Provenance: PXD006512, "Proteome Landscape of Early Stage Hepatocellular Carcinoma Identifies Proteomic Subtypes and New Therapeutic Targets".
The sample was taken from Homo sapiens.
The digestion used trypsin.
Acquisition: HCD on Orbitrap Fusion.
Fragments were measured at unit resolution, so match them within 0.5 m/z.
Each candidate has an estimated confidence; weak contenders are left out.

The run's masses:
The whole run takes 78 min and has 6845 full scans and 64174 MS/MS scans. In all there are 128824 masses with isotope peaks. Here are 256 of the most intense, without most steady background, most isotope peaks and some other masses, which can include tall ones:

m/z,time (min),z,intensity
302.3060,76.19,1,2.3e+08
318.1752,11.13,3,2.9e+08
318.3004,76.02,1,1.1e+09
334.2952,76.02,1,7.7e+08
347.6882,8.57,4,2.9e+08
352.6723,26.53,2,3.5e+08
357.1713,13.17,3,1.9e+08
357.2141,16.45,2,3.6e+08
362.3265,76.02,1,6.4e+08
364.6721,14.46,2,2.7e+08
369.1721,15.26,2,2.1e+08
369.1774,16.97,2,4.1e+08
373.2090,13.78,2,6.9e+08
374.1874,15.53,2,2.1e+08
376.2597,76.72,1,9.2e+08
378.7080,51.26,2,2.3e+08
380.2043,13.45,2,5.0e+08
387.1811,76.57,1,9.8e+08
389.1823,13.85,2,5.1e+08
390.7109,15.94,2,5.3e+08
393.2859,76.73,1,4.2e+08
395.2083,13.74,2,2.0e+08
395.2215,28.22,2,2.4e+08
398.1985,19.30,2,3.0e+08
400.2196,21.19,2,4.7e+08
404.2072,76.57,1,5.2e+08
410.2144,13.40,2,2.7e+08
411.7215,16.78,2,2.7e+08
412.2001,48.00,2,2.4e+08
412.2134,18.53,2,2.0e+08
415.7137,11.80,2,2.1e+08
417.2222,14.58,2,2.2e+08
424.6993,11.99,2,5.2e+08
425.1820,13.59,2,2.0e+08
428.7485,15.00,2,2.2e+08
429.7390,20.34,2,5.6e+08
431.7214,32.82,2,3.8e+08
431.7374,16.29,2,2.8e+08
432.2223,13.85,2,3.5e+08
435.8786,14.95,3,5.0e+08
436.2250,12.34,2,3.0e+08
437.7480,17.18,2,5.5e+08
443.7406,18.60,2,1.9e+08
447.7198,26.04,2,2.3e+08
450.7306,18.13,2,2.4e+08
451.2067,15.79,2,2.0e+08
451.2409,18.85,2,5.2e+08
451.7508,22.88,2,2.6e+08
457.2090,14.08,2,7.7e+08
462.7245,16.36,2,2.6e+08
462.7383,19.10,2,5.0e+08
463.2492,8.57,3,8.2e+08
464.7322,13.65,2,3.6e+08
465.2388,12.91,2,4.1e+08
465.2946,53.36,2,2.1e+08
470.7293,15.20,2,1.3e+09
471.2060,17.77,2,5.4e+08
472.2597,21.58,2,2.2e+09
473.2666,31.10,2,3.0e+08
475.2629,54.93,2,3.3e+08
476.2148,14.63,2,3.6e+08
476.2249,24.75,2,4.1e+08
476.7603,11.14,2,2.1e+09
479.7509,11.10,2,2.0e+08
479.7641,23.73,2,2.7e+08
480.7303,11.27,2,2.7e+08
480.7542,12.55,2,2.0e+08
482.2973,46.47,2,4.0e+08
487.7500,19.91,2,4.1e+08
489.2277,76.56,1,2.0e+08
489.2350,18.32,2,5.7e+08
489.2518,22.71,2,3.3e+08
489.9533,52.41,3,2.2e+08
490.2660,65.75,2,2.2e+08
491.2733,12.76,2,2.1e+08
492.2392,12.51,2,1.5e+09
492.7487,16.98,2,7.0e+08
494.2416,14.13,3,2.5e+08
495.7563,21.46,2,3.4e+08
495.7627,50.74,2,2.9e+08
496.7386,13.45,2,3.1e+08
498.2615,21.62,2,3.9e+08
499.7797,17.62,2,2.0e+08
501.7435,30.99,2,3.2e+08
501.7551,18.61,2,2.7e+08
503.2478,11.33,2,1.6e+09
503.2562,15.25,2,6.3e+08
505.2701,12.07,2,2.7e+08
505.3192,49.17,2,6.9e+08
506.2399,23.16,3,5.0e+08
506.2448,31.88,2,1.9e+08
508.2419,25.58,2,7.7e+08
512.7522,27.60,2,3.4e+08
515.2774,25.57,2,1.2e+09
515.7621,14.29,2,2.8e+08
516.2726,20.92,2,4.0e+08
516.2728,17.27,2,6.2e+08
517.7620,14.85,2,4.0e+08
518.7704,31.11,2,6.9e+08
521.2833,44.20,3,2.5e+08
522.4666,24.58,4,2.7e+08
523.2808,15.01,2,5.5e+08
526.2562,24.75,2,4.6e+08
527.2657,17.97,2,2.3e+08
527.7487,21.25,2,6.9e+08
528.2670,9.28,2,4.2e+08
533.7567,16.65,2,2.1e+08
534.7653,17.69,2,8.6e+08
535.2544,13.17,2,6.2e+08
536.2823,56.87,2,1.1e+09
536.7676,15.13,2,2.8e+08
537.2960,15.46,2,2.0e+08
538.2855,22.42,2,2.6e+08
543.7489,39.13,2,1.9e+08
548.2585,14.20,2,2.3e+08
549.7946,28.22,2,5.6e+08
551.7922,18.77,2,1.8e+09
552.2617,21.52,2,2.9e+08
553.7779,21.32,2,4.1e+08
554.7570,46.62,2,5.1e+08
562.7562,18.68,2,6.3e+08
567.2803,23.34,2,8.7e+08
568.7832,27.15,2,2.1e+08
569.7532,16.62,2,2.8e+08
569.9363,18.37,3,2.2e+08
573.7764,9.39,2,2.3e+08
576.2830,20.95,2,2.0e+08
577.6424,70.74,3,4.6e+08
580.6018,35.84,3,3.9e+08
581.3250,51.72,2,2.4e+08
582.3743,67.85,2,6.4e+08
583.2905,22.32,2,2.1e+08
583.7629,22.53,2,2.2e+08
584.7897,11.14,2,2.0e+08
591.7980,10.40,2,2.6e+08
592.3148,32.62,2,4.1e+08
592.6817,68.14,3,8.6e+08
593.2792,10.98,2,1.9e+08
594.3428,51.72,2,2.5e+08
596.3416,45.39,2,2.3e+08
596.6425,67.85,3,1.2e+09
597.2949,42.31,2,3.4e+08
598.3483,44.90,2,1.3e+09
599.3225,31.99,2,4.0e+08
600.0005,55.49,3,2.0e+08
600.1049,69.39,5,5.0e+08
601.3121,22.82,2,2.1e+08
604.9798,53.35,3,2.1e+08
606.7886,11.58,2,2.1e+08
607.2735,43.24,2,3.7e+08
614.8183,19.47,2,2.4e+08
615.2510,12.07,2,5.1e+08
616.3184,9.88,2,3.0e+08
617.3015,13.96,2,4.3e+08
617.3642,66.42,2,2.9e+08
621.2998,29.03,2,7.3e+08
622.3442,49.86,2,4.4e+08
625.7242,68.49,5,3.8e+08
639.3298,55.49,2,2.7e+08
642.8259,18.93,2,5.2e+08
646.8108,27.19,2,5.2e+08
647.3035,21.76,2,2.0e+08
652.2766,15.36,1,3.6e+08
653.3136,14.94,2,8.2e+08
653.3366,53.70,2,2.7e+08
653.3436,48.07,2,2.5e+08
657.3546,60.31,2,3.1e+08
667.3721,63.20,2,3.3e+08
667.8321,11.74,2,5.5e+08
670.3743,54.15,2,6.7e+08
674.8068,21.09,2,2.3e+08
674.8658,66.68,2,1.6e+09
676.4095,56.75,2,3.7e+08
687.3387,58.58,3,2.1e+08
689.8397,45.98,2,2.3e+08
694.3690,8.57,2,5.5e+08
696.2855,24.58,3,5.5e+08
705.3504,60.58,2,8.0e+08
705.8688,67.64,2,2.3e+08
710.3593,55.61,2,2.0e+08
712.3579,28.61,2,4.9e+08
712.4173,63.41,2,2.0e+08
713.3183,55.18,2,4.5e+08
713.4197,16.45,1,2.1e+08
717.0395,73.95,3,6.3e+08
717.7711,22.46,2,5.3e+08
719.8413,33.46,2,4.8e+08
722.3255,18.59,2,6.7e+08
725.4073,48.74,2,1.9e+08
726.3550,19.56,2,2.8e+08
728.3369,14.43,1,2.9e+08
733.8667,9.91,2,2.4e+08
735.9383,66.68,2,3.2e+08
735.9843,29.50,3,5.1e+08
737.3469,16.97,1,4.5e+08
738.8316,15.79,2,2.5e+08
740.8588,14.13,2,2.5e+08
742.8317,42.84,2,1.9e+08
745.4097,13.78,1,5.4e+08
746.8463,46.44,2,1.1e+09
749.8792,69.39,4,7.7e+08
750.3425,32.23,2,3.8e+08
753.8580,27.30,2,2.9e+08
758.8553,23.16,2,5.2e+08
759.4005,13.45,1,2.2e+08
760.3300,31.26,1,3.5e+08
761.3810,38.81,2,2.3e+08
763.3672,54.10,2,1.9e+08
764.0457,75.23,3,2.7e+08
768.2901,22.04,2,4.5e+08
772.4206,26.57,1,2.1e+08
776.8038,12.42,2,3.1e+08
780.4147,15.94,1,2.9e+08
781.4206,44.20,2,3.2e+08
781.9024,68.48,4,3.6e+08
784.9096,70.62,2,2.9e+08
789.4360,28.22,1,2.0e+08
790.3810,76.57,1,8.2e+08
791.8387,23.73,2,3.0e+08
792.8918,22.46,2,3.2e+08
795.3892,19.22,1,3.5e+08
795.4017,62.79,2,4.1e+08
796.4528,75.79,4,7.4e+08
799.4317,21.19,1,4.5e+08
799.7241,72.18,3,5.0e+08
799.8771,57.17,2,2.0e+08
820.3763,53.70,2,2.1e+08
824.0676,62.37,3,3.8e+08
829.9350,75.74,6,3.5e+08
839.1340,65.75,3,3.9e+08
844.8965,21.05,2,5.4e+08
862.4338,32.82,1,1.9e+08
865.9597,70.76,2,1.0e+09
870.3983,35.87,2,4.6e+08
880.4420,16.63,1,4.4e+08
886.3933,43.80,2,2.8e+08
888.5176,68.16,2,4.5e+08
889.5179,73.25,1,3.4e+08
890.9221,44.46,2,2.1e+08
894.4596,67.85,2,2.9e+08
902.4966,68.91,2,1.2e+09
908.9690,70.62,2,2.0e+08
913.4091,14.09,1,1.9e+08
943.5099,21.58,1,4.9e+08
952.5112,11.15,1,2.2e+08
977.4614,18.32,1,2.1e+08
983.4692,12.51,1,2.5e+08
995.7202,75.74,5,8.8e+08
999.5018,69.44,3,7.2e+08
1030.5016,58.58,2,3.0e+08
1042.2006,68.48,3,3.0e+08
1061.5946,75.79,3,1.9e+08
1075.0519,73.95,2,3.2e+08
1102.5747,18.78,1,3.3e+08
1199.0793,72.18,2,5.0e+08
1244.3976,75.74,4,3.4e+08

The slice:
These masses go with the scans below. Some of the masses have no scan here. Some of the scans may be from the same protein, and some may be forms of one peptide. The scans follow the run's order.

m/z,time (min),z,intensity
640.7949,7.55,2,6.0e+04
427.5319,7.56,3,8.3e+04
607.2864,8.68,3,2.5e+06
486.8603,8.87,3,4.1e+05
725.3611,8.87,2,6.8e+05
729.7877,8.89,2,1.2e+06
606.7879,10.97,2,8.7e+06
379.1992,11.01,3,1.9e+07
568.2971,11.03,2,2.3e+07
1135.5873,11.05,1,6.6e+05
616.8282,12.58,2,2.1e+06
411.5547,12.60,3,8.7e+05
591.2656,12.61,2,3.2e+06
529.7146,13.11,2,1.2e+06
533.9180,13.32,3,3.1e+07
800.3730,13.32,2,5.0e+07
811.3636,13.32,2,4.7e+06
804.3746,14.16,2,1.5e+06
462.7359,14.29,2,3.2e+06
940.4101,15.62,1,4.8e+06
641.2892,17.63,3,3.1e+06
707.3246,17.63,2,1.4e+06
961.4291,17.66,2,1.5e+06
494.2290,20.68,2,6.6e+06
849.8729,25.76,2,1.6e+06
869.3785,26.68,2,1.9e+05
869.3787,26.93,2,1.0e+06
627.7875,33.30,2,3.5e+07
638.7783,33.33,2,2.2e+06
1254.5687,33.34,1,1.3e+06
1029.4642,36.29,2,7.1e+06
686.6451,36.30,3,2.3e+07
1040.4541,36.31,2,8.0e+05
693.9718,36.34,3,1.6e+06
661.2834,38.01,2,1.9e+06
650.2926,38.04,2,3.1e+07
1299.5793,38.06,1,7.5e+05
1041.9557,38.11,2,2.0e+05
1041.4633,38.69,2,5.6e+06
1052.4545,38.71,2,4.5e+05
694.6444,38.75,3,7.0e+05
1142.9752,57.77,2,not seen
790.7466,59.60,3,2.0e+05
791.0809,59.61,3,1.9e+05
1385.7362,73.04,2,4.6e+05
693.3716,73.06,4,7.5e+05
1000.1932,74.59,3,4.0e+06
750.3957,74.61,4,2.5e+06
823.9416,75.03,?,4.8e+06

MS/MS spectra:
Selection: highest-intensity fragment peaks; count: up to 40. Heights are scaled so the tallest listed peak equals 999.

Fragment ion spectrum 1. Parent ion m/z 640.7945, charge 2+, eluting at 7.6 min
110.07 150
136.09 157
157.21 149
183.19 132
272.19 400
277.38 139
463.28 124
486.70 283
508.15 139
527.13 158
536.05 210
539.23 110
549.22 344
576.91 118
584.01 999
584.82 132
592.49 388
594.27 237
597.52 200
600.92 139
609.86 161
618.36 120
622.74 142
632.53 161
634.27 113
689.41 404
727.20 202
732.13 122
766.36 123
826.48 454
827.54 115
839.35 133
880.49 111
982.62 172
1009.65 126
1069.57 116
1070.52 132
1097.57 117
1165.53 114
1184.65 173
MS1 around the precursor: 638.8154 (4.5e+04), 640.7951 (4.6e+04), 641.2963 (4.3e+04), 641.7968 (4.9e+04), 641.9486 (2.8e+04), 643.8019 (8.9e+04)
Fragment annotation:
y2 +PR: 272.19
y5 +C(+57.02)QE: 689.41
y6 +H: 826.48
y7^2+ +V: 463.28
y8 +G: 982.62
y10^2+ +GG: 549.22
b9: 880.49
b10 +E: 1009.65
y11-H2O: 1165.53
a2 or y1-H2O: 157.21
b7 or y11^2+: 592.49
imm. H: 110.07
y6 isotope: 827.54
Putative peptide: PSGGGVHC(+57.02)QEPR (prob. 99%)
Source protein: OTU domain-containing protein 7B (OTUD7B, Q6GQQ9)

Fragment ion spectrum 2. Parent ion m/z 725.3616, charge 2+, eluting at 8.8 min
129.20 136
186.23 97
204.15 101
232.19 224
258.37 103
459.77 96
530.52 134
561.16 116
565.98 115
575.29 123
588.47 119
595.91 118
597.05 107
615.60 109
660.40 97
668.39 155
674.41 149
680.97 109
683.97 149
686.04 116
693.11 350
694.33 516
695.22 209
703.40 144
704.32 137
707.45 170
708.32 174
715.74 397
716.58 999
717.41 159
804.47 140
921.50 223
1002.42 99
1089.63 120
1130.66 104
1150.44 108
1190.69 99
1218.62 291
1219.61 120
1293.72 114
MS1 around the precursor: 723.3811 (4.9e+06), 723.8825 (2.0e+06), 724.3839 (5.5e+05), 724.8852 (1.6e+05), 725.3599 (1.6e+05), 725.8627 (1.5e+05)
Fragment annotation: none
Putative peptide: unassigned

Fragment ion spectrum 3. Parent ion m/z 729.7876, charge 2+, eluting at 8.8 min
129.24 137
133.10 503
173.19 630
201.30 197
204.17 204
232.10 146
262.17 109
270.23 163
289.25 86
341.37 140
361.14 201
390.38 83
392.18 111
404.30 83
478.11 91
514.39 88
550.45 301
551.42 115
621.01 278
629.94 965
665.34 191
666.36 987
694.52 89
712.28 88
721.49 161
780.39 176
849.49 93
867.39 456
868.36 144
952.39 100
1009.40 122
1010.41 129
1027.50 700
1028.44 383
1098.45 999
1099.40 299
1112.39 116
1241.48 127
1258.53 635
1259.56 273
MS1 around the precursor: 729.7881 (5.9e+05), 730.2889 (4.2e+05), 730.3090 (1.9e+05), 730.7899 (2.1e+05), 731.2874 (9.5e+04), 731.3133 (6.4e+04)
Fragment annotation:
y2 +DK: 262.17
y3 +K: 390.38
y4 +C(+57.02): 550.45
y5 +D: 665.34
y6 +D: 780.39
y7 +S: 867.39
y8 +C(+57.02): 1027.50
y8^2+: 514.39
y9 +A: 1098.45
y10 +C(+57.02): 1258.53
y10^2+: 629.94
b2 +SL: 201.30
b3 +C(+57.02): 361.14
y1-H2O: 129.24
y7-H2O: 849.49
y8-H2O: 1009.40
y8-NH3: 1010.41
y10-NH3: 1241.48
y10-H2O^2+: 621.01
a2: 173.19
a4: 404.30
y4 isotope: 551.42
y7 isotope: 868.36
y8 isotope: 1028.44
y9 isotope: 1099.40
y10 isotope: 1259.56
Putative peptide: SLC(+57.02)AC(+57.02)SDDC(+57.02)KDK (prob. 99%)
Source protein: Ectonucleotide pyrophosphatase/phosphodiesterase family member 1 (ENPP1, P22413)

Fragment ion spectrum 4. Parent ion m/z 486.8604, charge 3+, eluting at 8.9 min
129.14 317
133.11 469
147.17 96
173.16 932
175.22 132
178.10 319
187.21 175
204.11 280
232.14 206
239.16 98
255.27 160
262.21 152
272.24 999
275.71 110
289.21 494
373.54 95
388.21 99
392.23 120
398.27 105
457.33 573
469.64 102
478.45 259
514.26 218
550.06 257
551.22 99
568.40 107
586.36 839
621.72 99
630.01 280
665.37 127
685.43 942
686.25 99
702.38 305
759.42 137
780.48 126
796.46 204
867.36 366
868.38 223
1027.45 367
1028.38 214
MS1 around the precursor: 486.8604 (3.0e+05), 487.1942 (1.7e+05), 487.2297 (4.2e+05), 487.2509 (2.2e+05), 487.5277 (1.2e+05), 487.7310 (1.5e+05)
The same neutral mass as scan 3, in a different charge state and at about the same time. Shared peaks include that scan's y2, y5, y6, y7, y8, y8^2+ and y10^2+.
Fragment annotation:
y1 +K: 147.17
y2 +D: 262.21
y4^2+ +C(+57.02)K: 275.71
y5 +D: 665.37
y6 +D: 780.48
y7 +S: 867.36
y8 +C(+57.02): 1027.45
y8^2+: 514.26
y10^2+ +C(+57.02)A: 630.01
y1-H2O: 129.14
a2: 173.16
y9^2+ or y4: 550.06
y7 isotope: 868.38
y8 isotope: 1028.38
Putative peptide: SLC(+57.02)AC(+57.02)SDDC(+57.02)KDK (prob. 99%)
Source protein: Ectonucleotide pyrophosphatase/phosphodiesterase family member 1 (ENPP1, P22413)

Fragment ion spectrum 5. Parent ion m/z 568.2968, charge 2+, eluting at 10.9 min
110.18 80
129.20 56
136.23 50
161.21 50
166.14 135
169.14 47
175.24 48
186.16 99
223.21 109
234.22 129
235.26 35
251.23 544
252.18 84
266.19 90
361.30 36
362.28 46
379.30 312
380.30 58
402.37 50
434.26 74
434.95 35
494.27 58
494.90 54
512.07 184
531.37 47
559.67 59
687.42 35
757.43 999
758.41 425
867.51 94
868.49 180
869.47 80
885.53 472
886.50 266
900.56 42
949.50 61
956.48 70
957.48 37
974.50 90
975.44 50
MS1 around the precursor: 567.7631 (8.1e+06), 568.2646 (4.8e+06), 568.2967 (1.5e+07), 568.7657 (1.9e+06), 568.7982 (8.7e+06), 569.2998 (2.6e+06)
Fragment annotation:
y1 +R: 175.24
y3 +VQ: 402.37
y4 +E: 531.37
y4^2+: 266.19
y6 +PE: 757.43
y7 +Q: 885.53
y8^2+ +H: 512.07
b2 +LH: 251.23
b3 +Q: 379.30
y7-H2O: 867.51
y7-NH3: 868.49
b2-NH3: 234.22
b3-H2O: 361.30
b3-NH3: 362.28
a2: 223.21
imm. H: 110.18
b3 isotope: 380.30
y6 isotope: 758.41
y7-NH3 isotope: 869.47
y7 isotope: 886.50
Putative peptide: LHQPEEVQR (prob. 99%)
Source protein: Nucleoside diphosphate phosphatase ENTPD5 (ENTPD5, O75356)

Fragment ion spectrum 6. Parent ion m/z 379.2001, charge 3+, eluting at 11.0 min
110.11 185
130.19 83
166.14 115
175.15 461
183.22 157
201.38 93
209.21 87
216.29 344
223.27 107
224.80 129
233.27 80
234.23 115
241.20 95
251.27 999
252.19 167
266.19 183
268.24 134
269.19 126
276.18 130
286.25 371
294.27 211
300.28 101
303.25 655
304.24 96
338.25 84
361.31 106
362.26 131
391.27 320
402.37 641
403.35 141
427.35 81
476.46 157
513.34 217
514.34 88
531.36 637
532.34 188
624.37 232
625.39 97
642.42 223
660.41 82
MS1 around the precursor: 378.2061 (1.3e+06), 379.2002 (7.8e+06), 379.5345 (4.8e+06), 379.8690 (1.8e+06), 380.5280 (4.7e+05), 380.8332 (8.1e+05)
The same neutral mass as scan 5, at another charge and at about the same time. Shared peaks include that scan's b2, y1, y3, y4 and y4^2+.
Fragment annotation:
y1 +R: 175.15
y2 +Q: 303.25
y3 +V: 402.37
y4 +E: 531.36
y4^2+: 266.19
y5 +E: 660.41
b2 +LH: 251.27
b4 +QP: 476.46
y2-NH3: 286.25
b2-H2O: 233.27
b3-H2O: 361.31
b3-NH3: 362.26
b5-H2O^2+: 294.27
a2: 223.27
imm. H: 110.11
y3 isotope: 403.35
y4 isotope: 532.34
Putative peptide: LHQPEEVQR (prob. 99%)
Source protein: Nucleoside diphosphate phosphatase ENTPD5 (ENTPD5, O75356)

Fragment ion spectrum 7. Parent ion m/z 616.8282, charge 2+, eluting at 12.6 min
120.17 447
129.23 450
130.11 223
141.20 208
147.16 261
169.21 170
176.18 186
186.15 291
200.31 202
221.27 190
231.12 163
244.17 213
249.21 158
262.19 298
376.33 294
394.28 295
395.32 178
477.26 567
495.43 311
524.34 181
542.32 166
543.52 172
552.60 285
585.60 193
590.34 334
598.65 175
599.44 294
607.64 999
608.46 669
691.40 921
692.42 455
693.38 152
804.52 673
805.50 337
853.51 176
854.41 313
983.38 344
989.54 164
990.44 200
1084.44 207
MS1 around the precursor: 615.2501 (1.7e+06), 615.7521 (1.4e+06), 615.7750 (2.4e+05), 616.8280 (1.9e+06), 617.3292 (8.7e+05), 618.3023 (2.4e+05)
Fragment annotation:
y1 +K: 147.16
y2 +D: 262.19
y3 +N: 376.33
y4 +T: 477.26
y5 +I: 590.34
y6 +T: 691.40
y7 +I: 804.52
y8 +K(+57.02): 989.54
y8^2+: 495.43
y9^2+ +N: 552.60
b2 +EN: 244.17
b4 +K(+57.02)I: 542.32
y1-H2O: 129.23
y9-H2O^2+: 543.52
b4-H2O: 524.34
precursor-H2O^2+: 607.64
y6 isotope: 692.42
y7 isotope: 805.50
Putative peptide: ENK(+57.02)ITITNDK (prob. 90%)
Source protein: Heat shock cognate 71 kDa protein (HSPA8, P11142) (or a close relative)

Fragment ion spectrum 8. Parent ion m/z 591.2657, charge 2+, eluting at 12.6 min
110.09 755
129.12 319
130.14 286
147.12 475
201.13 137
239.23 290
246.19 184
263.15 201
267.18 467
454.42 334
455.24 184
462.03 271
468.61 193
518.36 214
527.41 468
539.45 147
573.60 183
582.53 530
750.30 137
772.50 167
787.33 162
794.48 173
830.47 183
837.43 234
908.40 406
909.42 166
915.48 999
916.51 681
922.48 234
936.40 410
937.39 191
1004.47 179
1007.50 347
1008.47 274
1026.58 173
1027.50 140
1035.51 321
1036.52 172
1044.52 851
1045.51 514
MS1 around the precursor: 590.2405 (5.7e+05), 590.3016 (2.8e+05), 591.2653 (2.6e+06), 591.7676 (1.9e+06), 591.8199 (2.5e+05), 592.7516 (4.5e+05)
Fragment annotation:
y1 +K: 147.12
y2 +V: 246.19
y8: 915.48
y9 +E: 1044.52
b2 +HE: 267.18
b6: 750.30
b7 +S: 837.43
b8 +V: 936.40
b9 +V: 1035.51
b9^2+: 518.36
y1-H2O: 129.12
y9-H2O: 1026.58
a2: 239.23
precursor-H2O^2+: 582.53
y8 isotope: 916.51
b8 isotope: 937.39
b9 isotope: 1036.52
y9 isotope: 1045.51
Putative peptide: HESQMDSVVK, carrying a sodium ion in place of a proton (+21.982 Da) at an undetermined site (prob. 90%)
Source protein: Receptor expression-enhancing protein 5 (REEP5, Q00765)

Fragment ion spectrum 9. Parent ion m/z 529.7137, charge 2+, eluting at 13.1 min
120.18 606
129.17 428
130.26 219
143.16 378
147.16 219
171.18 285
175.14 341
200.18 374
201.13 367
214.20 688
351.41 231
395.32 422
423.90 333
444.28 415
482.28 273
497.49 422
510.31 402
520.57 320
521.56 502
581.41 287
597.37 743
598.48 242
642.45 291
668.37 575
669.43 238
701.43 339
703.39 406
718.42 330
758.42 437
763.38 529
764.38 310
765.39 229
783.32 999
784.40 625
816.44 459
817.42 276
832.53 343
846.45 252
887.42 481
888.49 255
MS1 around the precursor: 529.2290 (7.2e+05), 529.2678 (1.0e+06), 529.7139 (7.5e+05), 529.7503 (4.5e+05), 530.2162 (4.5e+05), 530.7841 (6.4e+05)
Fragment annotation:
y1 +R: 175.14
y3 +GY: 395.32
y4 +N(+0.98): 510.31
y5 +S: 597.37
y6 +A: 668.37
y7 +D: 783.32
precursor-H2O^2+: 520.57
y5 isotope: 598.48
y6 isotope: 669.43
y7 isotope: 784.40
Putative peptide: SGMDASN(+0.98)GYR (prob. 98%)
Source protein: Arylsulfatase D (ARSD, P51689)

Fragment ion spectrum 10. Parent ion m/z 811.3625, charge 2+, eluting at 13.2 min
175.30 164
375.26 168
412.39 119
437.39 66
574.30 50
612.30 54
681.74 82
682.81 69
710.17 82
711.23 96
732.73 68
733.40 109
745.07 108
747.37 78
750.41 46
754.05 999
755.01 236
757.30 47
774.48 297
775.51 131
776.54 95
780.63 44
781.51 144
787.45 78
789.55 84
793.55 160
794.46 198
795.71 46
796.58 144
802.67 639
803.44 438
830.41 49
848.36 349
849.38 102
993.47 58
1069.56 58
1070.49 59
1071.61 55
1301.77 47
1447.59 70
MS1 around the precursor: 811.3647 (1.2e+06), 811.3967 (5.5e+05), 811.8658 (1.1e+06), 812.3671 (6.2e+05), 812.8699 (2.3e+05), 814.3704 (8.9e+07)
Fragment annotation: none
Putative peptide: none found

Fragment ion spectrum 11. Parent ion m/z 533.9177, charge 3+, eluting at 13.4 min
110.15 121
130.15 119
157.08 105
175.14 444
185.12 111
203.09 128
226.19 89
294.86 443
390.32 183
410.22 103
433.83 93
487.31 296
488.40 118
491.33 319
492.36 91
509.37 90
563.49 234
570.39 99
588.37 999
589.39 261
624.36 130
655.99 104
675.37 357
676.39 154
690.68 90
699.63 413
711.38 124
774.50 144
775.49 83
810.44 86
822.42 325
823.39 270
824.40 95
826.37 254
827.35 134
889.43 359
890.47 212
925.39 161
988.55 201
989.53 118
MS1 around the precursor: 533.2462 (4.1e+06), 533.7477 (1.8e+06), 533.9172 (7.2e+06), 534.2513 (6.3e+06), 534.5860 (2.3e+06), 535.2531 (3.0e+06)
Fragment annotation:
y1 +R: 175.14
y3 +SQ: 390.32
y4 +T: 491.33
y5 +P: 588.37
y5^2+: 294.86
y6 +S: 675.37
y7 +V: 774.50
y8 +D: 889.43
y9 +V: 988.55
y10^2+ +H: 563.49
y12^2+ +GQ: 655.99
y13^2+ +S: 699.63
b2 +DS: 203.09
b7: 711.38
b8 +D: 826.37
b9 +V: 925.39
y1-H2O: 157.08
y5-H2O: 570.39
b2-H2O: 185.12
imm. H: 110.15
y4 isotope: 492.36
y5 isotope: 589.39
y6 isotope: 676.39
y7 isotope: 775.49
b8 isotope: 827.35
y8 isotope: 890.47
y9 isotope: 989.53
Putative peptide: DSSGQHVDVSPTSQR (prob. 99%)
Source protein: Aconitate hydratase, mitochondrial (ACO2, Q99798)

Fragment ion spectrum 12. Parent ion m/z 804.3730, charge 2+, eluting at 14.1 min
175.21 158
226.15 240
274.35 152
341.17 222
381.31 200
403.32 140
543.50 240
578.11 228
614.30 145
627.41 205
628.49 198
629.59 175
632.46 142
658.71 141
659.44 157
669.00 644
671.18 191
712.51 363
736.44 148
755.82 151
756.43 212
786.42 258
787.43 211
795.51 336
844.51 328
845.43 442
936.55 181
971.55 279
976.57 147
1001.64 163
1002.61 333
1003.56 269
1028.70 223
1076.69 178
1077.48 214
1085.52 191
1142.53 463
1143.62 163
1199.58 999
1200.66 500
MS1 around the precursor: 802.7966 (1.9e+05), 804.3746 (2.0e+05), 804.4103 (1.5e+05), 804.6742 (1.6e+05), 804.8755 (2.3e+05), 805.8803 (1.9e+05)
Fragment annotation:
y1 +R: 175.21
y2 +V: 274.35
y3 +E: 403.32
y9: 971.55
y11 +GG: 1085.52
y11^2+: 543.50
y12 +G: 1142.53
y13 +G: 1199.58
y14^2+ +H: 669.00
y15^2+ +S: 712.51
y16^2+ +S: 755.82
y7-NH3: 786.42
precursor-H2O^2+: 795.51
y12 isotope: 1143.62
y13 isotope: 1200.66
Putative peptide: PSSHGGGGPAAAEEEVR (prob. 99%)
Source protein: Diacylglycerol O-acyltransferase 1 (DGAT1, O75907)

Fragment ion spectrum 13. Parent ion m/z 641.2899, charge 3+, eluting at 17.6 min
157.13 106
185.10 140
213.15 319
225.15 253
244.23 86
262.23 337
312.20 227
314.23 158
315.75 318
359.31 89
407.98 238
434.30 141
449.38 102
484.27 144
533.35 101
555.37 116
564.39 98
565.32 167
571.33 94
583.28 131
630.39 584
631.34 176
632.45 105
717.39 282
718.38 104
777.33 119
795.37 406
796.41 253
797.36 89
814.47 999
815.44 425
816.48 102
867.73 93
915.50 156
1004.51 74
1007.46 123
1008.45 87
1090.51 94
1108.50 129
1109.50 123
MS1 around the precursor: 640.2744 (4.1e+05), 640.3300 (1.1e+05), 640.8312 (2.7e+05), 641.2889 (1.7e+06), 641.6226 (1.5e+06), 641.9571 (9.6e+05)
Fragment annotation:
y2 +SR: 262.23
y4 +GD: 434.30
y5 +V: 533.35
y6 +P: 630.39
y6^2+: 315.75
y7 +S: 717.39
y8 +P: 814.47
y8^2+: 407.98
y9 +T: 915.50
y11^2+ +PD: 564.39
b2 +SH: 225.15
b3 +S: 312.20
b6 +PSS: 583.28
b8 +PD: 795.37
b10 +PD: 1007.46
b11 +T: 1108.50
y2-H2O: 244.23
y9-H2O^2+: 449.38
b6-H2O: 565.32
b8-H2O: 777.33
b11-H2O: 1090.51
y7^2+ or y3-H2O: 359.31
y6 isotope: 631.34
y7 isotope: 718.38
y8 isotope: 815.44
b10 isotope: 1008.45
Putative peptide: SHSPSSPDPDTPSPVGDSR (prob. 99%)
Source protein: Stromal interaction molecule 1 (STIM1, Q13586)

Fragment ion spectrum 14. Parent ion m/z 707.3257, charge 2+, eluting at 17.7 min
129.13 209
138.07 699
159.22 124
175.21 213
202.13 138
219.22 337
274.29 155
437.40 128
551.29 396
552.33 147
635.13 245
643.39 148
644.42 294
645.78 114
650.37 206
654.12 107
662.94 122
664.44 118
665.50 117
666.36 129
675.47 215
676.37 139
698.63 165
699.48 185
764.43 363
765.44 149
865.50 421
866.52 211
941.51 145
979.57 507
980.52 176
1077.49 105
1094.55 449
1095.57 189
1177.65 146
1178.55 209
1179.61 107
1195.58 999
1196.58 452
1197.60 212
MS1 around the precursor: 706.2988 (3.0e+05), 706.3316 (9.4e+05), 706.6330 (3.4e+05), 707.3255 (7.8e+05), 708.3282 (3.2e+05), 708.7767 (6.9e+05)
Fragment annotation:
y1 +R: 175.21
y2 +V: 274.29
y3 +Y: 437.40
y4 +N: 551.29
y5 +V: 650.37
y6 +N: 764.43
y7 +T: 865.50
y8 +N: 979.57
y9 +D: 1094.55
y10 +T: 1195.58
b2 +AM(+15.99): 219.22
y9-NH3: 1077.49
y10-H2O: 1177.65
y10-NH3: 1178.55
y11-H2O^2+: 662.94
b2-NH3: 202.13
precursor-H2O^2+: 698.63
y4 isotope: 552.33
y6 isotope: 765.44
y7 isotope: 866.52
y8 isotope: 980.52
y9 isotope: 1095.57
y10-NH3 isotope: 1179.61
y10 isotope: 1196.58
Putative peptide: AM(+15.99)TDNTNVNYVR (prob. 99%)
Source protein: Carotenoid-cleaving dioxygenase, mitochondrial (BCO2, Q9BYV7)

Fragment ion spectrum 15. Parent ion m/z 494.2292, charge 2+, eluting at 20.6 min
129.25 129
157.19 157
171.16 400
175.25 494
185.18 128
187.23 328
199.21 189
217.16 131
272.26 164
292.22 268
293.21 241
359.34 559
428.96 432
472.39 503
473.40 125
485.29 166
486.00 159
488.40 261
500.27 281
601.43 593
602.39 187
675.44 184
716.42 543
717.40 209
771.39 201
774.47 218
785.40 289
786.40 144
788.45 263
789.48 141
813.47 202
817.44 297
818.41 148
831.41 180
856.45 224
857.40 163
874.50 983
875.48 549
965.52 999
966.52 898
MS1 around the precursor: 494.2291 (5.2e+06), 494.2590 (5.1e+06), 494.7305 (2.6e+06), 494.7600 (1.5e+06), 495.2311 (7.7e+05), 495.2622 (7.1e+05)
Fragment annotation:
y1 +R: 175.25
y2 +P: 272.26
y4 +SN: 473.40
y6 +AG: 601.43
y8 +SP: 785.40
b7: 602.39
b8 +N: 716.42
b9 +P: 813.47
y1-H2O: 157.19
b2-H2O: 185.18
precursor-H2O^2+: 485.29
b8 isotope: 717.40
y8 isotope: 786.40
Putative peptide: SDSPAGSNPR (prob. 80%); else other (prob. 20%)
Source protein: Zinc finger protein 703 (ZNF703, Q9H7S9), if the peptide is right

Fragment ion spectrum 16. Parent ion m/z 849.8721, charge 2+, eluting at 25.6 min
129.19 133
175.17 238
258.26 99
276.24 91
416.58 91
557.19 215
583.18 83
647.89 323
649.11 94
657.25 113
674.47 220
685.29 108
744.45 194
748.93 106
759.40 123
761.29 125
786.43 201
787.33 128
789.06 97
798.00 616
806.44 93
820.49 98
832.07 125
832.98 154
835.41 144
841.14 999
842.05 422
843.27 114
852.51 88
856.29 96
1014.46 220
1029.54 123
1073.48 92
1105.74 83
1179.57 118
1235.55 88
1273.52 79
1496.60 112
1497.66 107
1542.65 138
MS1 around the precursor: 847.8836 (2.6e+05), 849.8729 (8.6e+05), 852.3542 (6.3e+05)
Fragment annotation:
y1 +R: 175.17
y5: 583.18
y9: 1014.46
b2 +KF: 276.24
b5 +E(+21.98)EE: 685.29
b7 +GN: 856.29
b2-H2O: 258.26
a5: 657.25
a13: 1496.60
precursor-H2O^2+: 841.14
Putative peptide: KFEEEGNPYYSSAR with a sodium ion in place of a proton (+21.982 Da) (unlocalised) (prob. 40%); else other (prob. 60%)
Source protein: Methylcrotonoyl-CoA carboxylase beta chain, mitochondrial (MCCC2, Q9HCC0), if the peptide is right

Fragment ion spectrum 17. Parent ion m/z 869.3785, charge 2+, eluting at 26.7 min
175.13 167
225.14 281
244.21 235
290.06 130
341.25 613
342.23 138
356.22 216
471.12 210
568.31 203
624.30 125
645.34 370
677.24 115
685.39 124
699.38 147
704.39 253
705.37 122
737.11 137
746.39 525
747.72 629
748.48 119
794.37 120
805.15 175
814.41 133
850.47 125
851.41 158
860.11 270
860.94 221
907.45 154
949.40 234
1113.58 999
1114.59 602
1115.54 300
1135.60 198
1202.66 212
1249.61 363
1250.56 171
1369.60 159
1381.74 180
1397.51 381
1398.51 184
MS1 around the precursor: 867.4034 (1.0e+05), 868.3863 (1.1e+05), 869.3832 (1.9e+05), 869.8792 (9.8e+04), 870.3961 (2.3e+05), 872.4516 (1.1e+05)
Fragment annotation: none
Putative peptide: unidentified

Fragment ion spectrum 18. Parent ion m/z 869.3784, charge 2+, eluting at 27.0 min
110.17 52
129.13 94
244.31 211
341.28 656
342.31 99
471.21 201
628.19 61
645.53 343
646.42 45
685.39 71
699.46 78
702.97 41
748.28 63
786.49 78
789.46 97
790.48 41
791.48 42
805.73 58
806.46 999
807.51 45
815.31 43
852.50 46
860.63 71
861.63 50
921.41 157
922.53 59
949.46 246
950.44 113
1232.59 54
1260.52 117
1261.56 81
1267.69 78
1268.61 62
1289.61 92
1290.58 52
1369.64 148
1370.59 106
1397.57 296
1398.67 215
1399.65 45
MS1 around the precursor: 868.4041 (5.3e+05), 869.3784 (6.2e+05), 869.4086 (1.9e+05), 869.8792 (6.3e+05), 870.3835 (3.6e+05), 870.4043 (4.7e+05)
Fragment annotation: none
Putative peptide: no peptide assigned

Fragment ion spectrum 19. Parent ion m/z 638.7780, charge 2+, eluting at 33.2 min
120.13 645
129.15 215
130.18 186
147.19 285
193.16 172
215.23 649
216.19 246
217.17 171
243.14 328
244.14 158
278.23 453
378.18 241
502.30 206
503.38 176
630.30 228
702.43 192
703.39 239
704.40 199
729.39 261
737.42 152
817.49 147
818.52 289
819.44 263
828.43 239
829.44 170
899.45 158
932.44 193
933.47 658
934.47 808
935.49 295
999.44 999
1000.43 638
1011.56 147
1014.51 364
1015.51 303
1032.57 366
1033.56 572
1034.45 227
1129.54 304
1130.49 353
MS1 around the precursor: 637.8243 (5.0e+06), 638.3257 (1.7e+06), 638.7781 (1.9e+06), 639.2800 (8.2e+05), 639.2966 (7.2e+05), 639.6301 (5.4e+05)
Fragment annotation:
y1 +K: 147.19
y2 +M: 278.23
y4 +SD(+21.98): 502.30
y5 +Q: 630.30
y6 +V: 729.39
y7 +V: 828.43
y8 +A: 899.45
y9 +D: 1014.51
y10 +D: 1129.54
b3 +FDD: 378.18
b9: 999.44
b10 +M: 1130.49
y1-H2O: 129.15
b9 isotope: 1000.43
Putative peptide: FDDAVVQSDMK + a sodium ion in place of a proton (+21.982 Da) (site open) (prob. 90%)
Source protein: Heat shock cognate 71 kDa protein (HSPA8, P11142)

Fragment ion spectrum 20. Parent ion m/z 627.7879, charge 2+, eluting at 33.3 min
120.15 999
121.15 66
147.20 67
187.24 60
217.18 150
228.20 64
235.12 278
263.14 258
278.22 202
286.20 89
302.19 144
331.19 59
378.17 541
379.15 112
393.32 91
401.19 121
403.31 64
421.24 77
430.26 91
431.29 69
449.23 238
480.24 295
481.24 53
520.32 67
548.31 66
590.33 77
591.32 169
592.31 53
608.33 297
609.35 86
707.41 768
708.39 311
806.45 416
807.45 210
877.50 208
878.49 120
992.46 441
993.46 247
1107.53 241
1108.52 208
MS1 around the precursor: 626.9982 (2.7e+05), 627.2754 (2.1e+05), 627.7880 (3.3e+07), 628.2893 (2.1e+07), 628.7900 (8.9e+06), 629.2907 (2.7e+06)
Relative to scan 19, this peptide measures about 21.98 Da lighter. The peaks in common include that scan's b3, y1 and y2. Shifted by that mass: scan 19's b10 to 1108.52, y4 to 480.24, y5 to 608.33, y6 to 707.41, y7 to 806.45.
Fragment annotation:
y1 +K: 147.20
y2 +M: 278.22
y3 +D: 393.32
y4 +S: 480.24
y5 +Q: 608.33
y6 +V: 707.41
y7 +V: 806.45
y8 +A: 877.50
y9 +D: 992.46
y10 +D: 1107.53
b2 +FD: 263.14
b3 +D: 378.17
b4 +A: 449.23
b5 +V: 548.31
b10: 1108.52
y5-H2O: 590.33
y5-NH3: 591.32
y8-H2O^2+: 430.26
a2: 235.12
a4: 421.24
a5: 520.32
b3 isotope: 379.15
y4 isotope: 481.24
y5-NH3 isotope: 592.31
y5 isotope: 609.35
y6 isotope: 708.39
y7 isotope: 807.45
y8 isotope: 878.49
y9 isotope: 993.46
Putative peptide: FDDAVVQSDMK (prob. 99%)
Source protein: Heat shock cognate 71 kDa protein (HSPA8, P11142)

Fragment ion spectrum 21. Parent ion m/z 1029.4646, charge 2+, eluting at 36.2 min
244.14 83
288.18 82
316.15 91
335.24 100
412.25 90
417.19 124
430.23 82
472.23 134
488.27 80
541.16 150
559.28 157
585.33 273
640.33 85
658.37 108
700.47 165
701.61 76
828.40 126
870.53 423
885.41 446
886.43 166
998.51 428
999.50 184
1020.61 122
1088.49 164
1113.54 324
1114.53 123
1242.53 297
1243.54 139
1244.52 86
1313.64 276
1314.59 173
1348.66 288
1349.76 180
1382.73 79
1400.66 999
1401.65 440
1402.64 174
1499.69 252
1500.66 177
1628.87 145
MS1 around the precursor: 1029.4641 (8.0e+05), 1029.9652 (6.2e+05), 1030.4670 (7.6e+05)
Fragment annotation:
y2 +C(+57.02)R: 335.24
y3 +H: 472.23
y4 +L: 585.33
y5 +D: 700.47
y7 +GA: 828.40
y8 +G: 885.41
y9 +L: 998.51
y10 +D: 1113.54
y11 +E: 1242.53
y12 +A: 1313.64
y13 +S: 1400.66
y14 +V: 1499.69
y15 +E: 1628.87
b3 +AAT: 244.14
b5 +GE: 430.23
b6 +E: 559.28
b7 +V: 658.37
y13-H2O: 1382.73
y16-H2O^2+: 870.53
b5-H2O: 412.25
b6-H2O: 541.16
b7-H2O: 640.33
precursor-H2O^2+: 1020.61
y5 isotope: 701.61
y8 isotope: 886.43
y9 isotope: 999.50
y10 isotope: 1114.53
y11 isotope: 1243.54
y12 isotope: 1314.59
y13 isotope: 1401.65
y14 isotope: 1500.66
Putative peptide: AATGEEVSAEDLGGADLHC(+57.02)R (prob. 99%)
Source protein: Methylcrotonoyl-CoA carboxylase beta chain, mitochondrial (MCCC2, Q9HCC0)

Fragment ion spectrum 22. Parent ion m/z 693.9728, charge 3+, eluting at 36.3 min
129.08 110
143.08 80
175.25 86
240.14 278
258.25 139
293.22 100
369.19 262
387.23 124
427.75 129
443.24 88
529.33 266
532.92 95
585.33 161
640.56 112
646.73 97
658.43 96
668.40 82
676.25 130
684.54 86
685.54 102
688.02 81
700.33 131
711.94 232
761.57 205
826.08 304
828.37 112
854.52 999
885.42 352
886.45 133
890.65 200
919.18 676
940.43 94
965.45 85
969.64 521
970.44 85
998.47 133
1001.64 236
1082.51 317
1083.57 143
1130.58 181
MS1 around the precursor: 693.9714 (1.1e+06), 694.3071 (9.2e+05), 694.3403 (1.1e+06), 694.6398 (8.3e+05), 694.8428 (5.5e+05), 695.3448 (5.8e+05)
Against scan 21, this peptide measures about 21.98 Da heavier. The peaks in common include that scan's b7, y4, y5, y7, y8 and y9.
Fragment annotation:
y1 +R: 175.25
y4 +LHC(+57.02): 585.33
y4^2+: 293.22
y5 +D: 700.33
y7 +GA: 828.37
y8 +G: 885.42
y8^2+: 443.24
y9 +L: 998.47
y12^2+ +AE(+21.98)D: 668.40
y13^2+ +S: 711.94
y14^2+ +V: 761.57
y15^2+ +E: 826.08
y16^2+ +E: 890.65
y17^2+ +G: 919.18
y18^2+ +T: 969.64
b2 +AA: 143.08
b7: 658.43
b11: 1082.51
b11-H2O^2+: 532.92
precursor-H2O^3+: 688.02
y8 isotope: 886.45
b11 isotope: 1083.57
Putative peptide: AATGEEVSAEDLGGADLHC(+57.02)R, carrying a sodium ion in place of a proton (+21.982 Da) at an undetermined site (prob. 90%)
Source protein: Methylcrotonoyl-CoA carboxylase beta chain, mitochondrial (MCCC2, Q9HCC0)

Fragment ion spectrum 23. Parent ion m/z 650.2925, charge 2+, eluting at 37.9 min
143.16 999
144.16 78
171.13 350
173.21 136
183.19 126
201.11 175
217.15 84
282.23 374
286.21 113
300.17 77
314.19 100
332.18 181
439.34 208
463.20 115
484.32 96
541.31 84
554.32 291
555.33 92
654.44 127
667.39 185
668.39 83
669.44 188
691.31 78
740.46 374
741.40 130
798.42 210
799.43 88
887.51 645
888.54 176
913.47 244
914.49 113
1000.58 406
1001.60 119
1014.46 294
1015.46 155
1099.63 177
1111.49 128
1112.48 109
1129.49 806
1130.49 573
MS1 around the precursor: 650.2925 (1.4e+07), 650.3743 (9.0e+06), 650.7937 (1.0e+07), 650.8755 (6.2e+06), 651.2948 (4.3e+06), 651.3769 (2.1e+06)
Fragment annotation:
y3 +YEK: 439.34
y4 +D: 554.32
y5 +I: 667.39
y6 +M: 798.42
y7 +D: 913.47
y8 +T: 1014.46
y9 +D: 1129.49
b2 +AV: 171.13
b3 +D: 286.21
y9-H2O: 1111.49
b5-H2O: 484.32
a2: 143.16
y4 isotope: 555.33
y5 isotope: 668.39
y6 isotope: 799.43
y7 isotope: 914.49
y8 isotope: 1015.46
y9 isotope: 1130.49
Putative peptide: AVDTDMIDYEK (prob. 99%)
Source protein: Nucleoside diphosphate phosphatase ENTPD5 (ENTPD5, O75356)

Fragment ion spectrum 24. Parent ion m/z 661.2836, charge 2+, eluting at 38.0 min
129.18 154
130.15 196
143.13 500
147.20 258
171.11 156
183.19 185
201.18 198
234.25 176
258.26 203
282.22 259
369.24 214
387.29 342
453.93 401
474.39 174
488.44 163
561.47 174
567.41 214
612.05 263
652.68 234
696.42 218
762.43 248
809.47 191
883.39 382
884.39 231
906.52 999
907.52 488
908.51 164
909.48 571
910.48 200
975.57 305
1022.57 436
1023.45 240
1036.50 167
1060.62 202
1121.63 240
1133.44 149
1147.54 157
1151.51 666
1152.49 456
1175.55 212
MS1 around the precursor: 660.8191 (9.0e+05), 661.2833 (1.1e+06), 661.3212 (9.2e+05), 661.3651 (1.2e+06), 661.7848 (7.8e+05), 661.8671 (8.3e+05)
Against scan 23, this peptide measures about 21.98 Da heavier. Shared peaks include scan 23's b2. Moved by the same mass: scan 23's y8 to 1036.50, y9 to 1151.51.
Fragment annotation:
y1 +K: 147.20
y8: 1036.50
y9 +D: 1151.51
b2 +AV: 171.11
b4 +DT: 387.29
b8: 883.39
b10 +YE: 1175.55
y1-H2O: 129.18
y1-NH3: 130.15
y9-H2O: 1133.44
y9-H2O^2+: 567.41
b4-H2O: 369.24
a2: 143.13
a10: 1147.54
a3 or y2-H2O: 258.26
precursor-H2O^2+: 652.68
b8 isotope: 884.39
y9 isotope: 1152.49
Putative peptide: AVDTDMIDYEK with a sodium ion in place of a proton (+21.982 Da); the site is not settled (prob. 90%)
Source protein: Nucleoside diphosphate phosphatase ENTPD5 (ENTPD5, O75356)

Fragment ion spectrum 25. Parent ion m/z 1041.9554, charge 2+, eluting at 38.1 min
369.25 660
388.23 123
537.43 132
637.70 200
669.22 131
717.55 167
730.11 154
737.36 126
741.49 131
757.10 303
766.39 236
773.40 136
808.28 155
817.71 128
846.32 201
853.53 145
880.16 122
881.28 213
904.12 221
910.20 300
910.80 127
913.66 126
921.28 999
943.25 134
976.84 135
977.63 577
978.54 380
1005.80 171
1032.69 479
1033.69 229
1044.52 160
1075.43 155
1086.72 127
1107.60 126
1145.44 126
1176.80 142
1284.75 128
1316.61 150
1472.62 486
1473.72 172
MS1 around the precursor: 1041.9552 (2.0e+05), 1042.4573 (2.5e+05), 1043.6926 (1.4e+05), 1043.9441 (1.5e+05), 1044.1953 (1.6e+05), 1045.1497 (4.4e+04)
Fragment annotation:
y6: 766.39
y7 +N(+0.98): 881.28
y8 +Y: 1044.52
y9 +T: 1145.44
y12 +PDD: 1472.62
y16^2+: 921.28
a4: 369.25
precursor-H2O^2+: 1032.69
y12 isotope: 1473.72
Putative peptide: IEPGVDPDDTYN(+0.98)ETPYEK (prob. 85%); else other (prob. 15%)
Source protein: Aminopeptidase B (RNPEP, Q9H4A4)

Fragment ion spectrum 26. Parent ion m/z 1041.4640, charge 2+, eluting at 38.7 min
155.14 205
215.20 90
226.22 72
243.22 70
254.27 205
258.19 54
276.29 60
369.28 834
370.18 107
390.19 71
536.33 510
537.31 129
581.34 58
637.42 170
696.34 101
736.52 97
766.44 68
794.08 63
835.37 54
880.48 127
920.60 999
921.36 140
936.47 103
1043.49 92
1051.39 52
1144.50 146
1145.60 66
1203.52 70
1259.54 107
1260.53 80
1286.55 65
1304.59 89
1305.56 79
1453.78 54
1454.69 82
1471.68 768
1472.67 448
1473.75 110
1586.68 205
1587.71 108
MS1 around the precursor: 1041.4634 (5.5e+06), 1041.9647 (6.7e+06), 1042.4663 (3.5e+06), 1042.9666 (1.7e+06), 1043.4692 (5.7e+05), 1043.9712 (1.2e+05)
Fragment annotation:
y2 +EK: 276.29
y4 +PY: 536.33
y5 +T: 637.42
y6 +E: 766.44
y7 +N: 880.48
y8 +Y: 1043.49
y9 +T: 1144.50
y10 +D: 1259.54
y12 +PD: 1471.68
y12^2+: 736.52
y13 +D: 1586.68
y13^2+: 794.08
y16^2+ +PGV: 920.60
b2 +IE: 243.22
y2-H2O: 258.19
y12-H2O: 1453.78
y12-NH3: 1454.69
b2-NH3: 226.22
a2: 215.20
a4: 369.28
y4 isotope: 537.31
y9 isotope: 1145.60
y10 isotope: 1260.53
y12 isotope: 1472.67
y13 isotope: 1587.71
Putative peptide: IEPGVDPDDTYNETPYEK (prob. 99%)
Source protein: Aminopeptidase B (RNPEP, Q9H4A4)

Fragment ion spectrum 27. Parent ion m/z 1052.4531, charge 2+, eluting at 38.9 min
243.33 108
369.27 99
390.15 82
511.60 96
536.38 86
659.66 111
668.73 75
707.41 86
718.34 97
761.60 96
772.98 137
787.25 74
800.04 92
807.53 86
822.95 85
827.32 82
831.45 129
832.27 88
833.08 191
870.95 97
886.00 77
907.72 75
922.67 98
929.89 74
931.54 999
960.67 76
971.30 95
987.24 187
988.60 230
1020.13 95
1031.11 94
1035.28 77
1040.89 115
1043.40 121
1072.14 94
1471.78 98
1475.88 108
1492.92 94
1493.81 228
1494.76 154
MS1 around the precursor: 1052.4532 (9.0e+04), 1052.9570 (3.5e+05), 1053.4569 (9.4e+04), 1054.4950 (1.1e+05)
Fragment annotation:
y4: 536.38
y12: 1471.78
y16^2+: 931.54
b2 +IE: 243.33
b9: 960.67
y16-H2O^2+: 922.67
y17-H2O^2+: 987.24
b8-H2O: 827.32
a4: 369.27
Putative peptide: IEPGVDPDDTYNETPYEK + a sodium ion in place of a proton (+21.982 Da) (site open) (prob. 40%); else other (prob. 60%)
Source protein: Aminopeptidase B (RNPEP, Q9H4A4), if the peptide is right

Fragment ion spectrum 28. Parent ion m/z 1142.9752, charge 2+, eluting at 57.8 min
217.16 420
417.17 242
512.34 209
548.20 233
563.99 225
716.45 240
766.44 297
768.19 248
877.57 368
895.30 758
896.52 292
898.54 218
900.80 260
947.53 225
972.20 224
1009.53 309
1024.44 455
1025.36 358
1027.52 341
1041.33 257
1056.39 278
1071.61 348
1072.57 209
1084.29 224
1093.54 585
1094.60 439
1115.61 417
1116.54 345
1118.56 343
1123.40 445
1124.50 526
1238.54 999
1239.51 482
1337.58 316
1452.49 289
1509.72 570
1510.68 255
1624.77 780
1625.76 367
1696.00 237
Fragment annotation:
y6: 766.44
y7 +E: 895.30
y8 +E: 1024.44
y9 +V: 1123.40
y10 +D: 1238.54
y11 +V: 1337.58
y12 +D: 1452.49
y13 +G: 1509.72
y14 +N(+0.98): 1624.77
y15 +A: 1696.00
y3-H2O: 417.17
a2: 217.16
y8 isotope: 1025.36
y10 isotope: 1239.51
y13 isotope: 1510.68
y14 isotope: 1625.76
Putative peptide: LMDDDAN(+0.98)GDVDVEESDEFLR (prob. 40%); else other (prob. 60%)
Source protein: Stromal interaction molecule 1 (STIM1, Q13586), if the peptide is right

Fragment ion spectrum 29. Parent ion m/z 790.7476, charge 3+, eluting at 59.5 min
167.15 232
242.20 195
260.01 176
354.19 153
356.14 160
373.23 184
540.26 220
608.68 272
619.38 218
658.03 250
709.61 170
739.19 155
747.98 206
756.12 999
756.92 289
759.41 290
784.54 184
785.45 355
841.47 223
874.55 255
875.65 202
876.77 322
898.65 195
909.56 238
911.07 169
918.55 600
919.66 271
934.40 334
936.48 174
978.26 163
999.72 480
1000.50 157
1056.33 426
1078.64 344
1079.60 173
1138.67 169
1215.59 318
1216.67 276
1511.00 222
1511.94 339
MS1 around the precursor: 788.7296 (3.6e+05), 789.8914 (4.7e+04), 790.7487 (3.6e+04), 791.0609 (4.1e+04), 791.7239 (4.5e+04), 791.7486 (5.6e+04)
Fragment annotation:
y8: 918.55
y9 +C(+57.02): 1078.64
y10 +H: 1215.59
y10^2+: 608.68
y11^2+ +V: 658.03
y13 +PV: 1511.00
y13^2+: 756.12
y16^2+ +AGL: 876.77
y17^2+ +D: 934.40
y18^2+ +M: 999.72
y19^2+ +L: 1056.33
b2 +QM: 260.01
b3 +L: 373.23
b5 +MD: 619.38
y3-NH3: 354.19
b2-H2O: 242.20
b3-NH3: 356.14
y8 isotope: 919.66
y9 isotope: 1079.60
y10 isotope: 1216.67
Putative peptide: QMLMDAGLPVVHC(+57.02)PSHIIPVR (prob. 99%)
Source protein: 5-aminolevulinate synthase, non-specific, mitochondrial (ALAS1, P13196)

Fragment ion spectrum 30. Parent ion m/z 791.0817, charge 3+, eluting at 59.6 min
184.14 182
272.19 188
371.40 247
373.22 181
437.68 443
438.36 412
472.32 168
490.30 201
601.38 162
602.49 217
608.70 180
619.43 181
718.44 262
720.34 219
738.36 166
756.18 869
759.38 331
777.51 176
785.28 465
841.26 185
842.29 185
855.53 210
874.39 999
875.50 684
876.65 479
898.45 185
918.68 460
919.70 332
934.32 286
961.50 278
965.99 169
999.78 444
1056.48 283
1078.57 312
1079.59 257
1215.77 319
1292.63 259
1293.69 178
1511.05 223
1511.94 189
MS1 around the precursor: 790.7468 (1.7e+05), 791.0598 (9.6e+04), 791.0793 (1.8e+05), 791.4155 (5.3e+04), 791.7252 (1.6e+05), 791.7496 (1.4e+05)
Fragment annotation:
y3 +PVR: 371.40
y8: 918.68
y9 +C(+57.02): 1078.57
y10 +H: 1215.77
y10^2+: 608.70
y12^3+ +VV: 472.32
y13 +P: 1511.05
y13^2+: 756.18
y15^2+ +GL: 841.26
y17^2+ +DA: 934.32
y18^2+ +M: 999.78
b3 +QML: 373.22
b5 +MD: 619.43
b12: 1292.63
b5-H2O: 601.38
b10 or y19^2+: 1056.48
y8 isotope: 919.70
y9 isotope: 1079.59
b12 isotope: 1293.69
y13 isotope: 1511.94
Putative peptide: QMLMDAGLPVVHC(+57.02)PSHIIPVR isolated at M+1 (prob. 99%)
Source protein: 5-aminolevulinate synthase, non-specific, mitochondrial (ALAS1, P13196)

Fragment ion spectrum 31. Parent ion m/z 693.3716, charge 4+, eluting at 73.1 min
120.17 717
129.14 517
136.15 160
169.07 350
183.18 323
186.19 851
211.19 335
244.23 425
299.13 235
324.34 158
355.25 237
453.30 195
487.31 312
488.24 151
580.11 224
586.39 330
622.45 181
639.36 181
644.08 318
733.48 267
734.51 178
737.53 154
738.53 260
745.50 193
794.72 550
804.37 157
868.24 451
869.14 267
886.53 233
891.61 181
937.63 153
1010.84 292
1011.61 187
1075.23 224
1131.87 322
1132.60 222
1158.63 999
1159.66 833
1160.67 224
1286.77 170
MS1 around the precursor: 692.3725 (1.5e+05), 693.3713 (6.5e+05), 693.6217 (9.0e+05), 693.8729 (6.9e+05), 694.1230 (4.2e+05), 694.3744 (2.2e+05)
Fragment annotation:
y2 +PK: 244.23
y4 +DQ: 487.31
y5 +V: 586.39
y6 +F: 733.48
y7 +A: 804.37
y8 +S: 891.61
y11 +PGL: 1158.63
y11^2+: 580.11
y12 +K: 1286.77
y12^2+: 644.08
y15^2+ +DSV: 794.72
y16^2+ +F: 868.24
y20^2+: 1075.23
y21^2+ +L: 1131.87
b2 +GQ: 186.19
b3 +L: 299.13
b6 +PIL: 622.45
b9 +EGE: 937.63
y1-H2O: 129.14
y3-NH3: 355.25
y19^2+ or b20-H2O^2+: 1010.84
imm. F: 120.17
y11 isotope: 1159.66
Putative peptide: GQLPILEGEVFDSVKPGLSAFVDQPK (prob. 99%)
Source protein: Nucleoside diphosphate phosphatase ENTPD5 (ENTPD5, O75356)

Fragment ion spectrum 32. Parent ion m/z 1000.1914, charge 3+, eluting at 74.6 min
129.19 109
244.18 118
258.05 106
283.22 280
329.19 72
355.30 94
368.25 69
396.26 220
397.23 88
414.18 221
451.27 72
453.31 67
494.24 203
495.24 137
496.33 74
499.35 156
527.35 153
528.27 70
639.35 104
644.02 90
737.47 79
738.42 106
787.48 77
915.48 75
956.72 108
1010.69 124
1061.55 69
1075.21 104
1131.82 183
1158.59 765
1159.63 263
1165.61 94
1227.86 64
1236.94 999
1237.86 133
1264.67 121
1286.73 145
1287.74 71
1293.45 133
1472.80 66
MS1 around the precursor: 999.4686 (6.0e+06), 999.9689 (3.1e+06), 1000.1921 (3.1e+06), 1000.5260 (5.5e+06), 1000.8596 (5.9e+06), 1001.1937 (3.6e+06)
Compared with scan 31, this peptide measures about 228.10 Da heavier. Recurring here: scan 31's y2, y11, y12, y12^2+, y20^2+ and y21^2+. Moved by the same mass: that scan's b2 to 414.18 (b4 here), b3 to 527.35 (b5 here), b9 to 1165.61 (b11 here).
Fragment annotation:
y2 +PK: 244.18
y10: 1061.55
y11 +P: 1158.59
y12 +K: 1286.73
y12^2+: 644.02
y14 +SV: 1472.80
y19^2+: 1010.69
y20^2+ +E: 1075.21
y21^2+ +L: 1131.82
y23^2+ +PI: 1236.94
y24^2+ +L: 1293.45
y27^3+ +PGQ: 956.72
b4: 414.18
b5 +L: 527.35
b7 +PI: 737.47
b11: 1165.61
b12 +V: 1264.67
y1-H2O: 129.19
y3-NH3: 355.30
y7-NH3: 787.48
y23-H2O^2+: 1227.86
b4-H2O: 396.26
a3: 258.05
a5: 499.35
b5 isotope: 528.27
y11 isotope: 1159.63
y12 isotope: 1287.74
Putative peptide: MPGQLPILEGEVFDSVKPGLSAFVDQPK (prob. 90%)
Source protein: Nucleoside diphosphate phosphatase ENTPD5 (ENTPD5, O75356)

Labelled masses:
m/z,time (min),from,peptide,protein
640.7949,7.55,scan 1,PSGGGVHC(+57.02)QEPR,OTUD7B
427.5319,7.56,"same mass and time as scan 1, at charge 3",PSGGGVHC(+57.02)QEPR,OTUD7B
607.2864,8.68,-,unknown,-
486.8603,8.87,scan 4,SLC(+57.02)AC(+57.02)SDDC(+57.02)KDK,ENPP1
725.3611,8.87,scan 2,unknown,-
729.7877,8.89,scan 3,SLC(+57.02)AC(+57.02)SDDC(+57.02)KDK,ENPP1
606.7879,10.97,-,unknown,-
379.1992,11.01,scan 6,LHQPEEVQR,ENTPD5
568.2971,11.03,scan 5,LHQPEEVQR,ENTPD5
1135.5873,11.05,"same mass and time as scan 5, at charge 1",LHQPEEVQR,ENTPD5
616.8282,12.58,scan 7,ENK(+57.02)ITITNDK,HSPA8 (or a close relative)
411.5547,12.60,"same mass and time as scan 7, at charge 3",ENK(+57.02)ITITNDK,HSPA8 (or a close relative)
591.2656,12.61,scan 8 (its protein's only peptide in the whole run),"HESQMDSVVK and a sodium ion in place of a proton (+21.982 Da), position not fixed by the fragments",REEP5 (rests on one peptide)
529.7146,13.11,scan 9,SGMDASN(+0.98)GYR,ARSD
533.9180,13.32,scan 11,DSSGQHVDVSPTSQR,ACO2
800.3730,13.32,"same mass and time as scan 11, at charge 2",DSSGQHVDVSPTSQR,ACO2
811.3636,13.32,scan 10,unknown,-
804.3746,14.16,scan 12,PSSHGGGGPAAAEEEVR,DGAT1
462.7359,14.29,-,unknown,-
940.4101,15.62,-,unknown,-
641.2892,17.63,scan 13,SHSPSSPDPDTPSPVGDSR,STIM1
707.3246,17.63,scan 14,AM(+15.99)TDNTNVNYVR,BCO2
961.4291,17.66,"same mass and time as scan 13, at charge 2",SHSPSSPDPDTPSPVGDSR,STIM1
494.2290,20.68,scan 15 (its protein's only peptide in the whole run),SDSPAGSNPR (uncertain),"ZNF703, if the peptide is right (rests on one peptide)"
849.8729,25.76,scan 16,"KFEEEGNPYYSSAR, carrying a sodium ion in place of a proton (+21.982 Da) at an undetermined site (only a guess)","MCCC2, if the peptide is right"
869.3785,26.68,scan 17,unknown,-
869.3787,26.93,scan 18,unknown,-
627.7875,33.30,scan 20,FDDAVVQSDMK,HSPA8
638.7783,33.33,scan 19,FDDAVVQSDMK with a sodium ion in place of a proton (+21.982 Da); the site is not settled,HSPA8
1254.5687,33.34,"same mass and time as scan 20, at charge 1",FDDAVVQSDMK,HSPA8
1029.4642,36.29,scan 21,AATGEEVSAEDLGGADLHC(+57.02)R,MCCC2
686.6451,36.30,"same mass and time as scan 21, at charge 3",AATGEEVSAEDLGGADLHC(+57.02)R,MCCC2
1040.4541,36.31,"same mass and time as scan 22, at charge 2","AATGEEVSAEDLGGADLHC(+57.02)R plus a sodium ion in place of a proton (+21.982 Da), site not determined",MCCC2
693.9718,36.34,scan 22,AATGEEVSAEDLGGADLHC(+57.02)R + a sodium ion in place of a proton (+21.982 Da) (site open),MCCC2
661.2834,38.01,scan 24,AVDTDMIDYEK + a sodium ion in place of a proton (+21.982 Da) (site open),ENTPD5
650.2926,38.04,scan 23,AVDTDMIDYEK,ENTPD5
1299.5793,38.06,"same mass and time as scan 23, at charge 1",AVDTDMIDYEK,ENTPD5
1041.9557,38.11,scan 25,IEPGVDPDDTYN(+0.98)ETPYEK,RNPEP
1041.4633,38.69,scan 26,IEPGVDPDDTYNETPYEK,RNPEP
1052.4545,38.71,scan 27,"IEPGVDPDDTYNETPYEK, carrying a sodium ion in place of a proton (+21.982 Da) at an undetermined site (only a guess)","RNPEP, if the peptide is right"
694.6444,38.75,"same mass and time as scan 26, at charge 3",IEPGVDPDDTYNETPYEK,RNPEP
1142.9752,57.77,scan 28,LMDDDAN(+0.98)GDVDVEESDEFLR (only a guess),"STIM1, if the peptide is right"
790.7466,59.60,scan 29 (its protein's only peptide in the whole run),QMLMDAGLPVVHC(+57.02)PSHIIPVR,ALAS1 (rests on one peptide)
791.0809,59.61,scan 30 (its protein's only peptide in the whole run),QMLMDAGLPVVHC(+57.02)PSHIIPVR isolated at M+1,ALAS1 (rests on one peptide)
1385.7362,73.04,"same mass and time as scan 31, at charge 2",GQLPILEGEVFDSVKPGLSAFVDQPK,ENTPD5
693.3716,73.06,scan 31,GQLPILEGEVFDSVKPGLSAFVDQPK,ENTPD5
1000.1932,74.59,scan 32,MPGQLPILEGEVFDSVKPGLSAFVDQPK,ENTPD5
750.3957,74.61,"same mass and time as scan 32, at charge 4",MPGQLPILEGEVFDSVKPGLSAFVDQPK,ENTPD5
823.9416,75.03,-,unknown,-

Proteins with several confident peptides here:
- Scans 5, 6, 23, 24, 31 and 32: 4 peptides of Nucleoside diphosphate phosphatase ENTPD5 (ENTPD5, O75356). These scans cover residues 71-98, 315-323 and 336-346 of its 428 residues.
- Scans 7, 19 and 20: 2 peptides of Heat shock cognate 71 kDa protein (HSPA8, P11142). These scans cover residues 78-88 and 498-507 of its 646 residues. 1 of the peptides could also come from a close relative.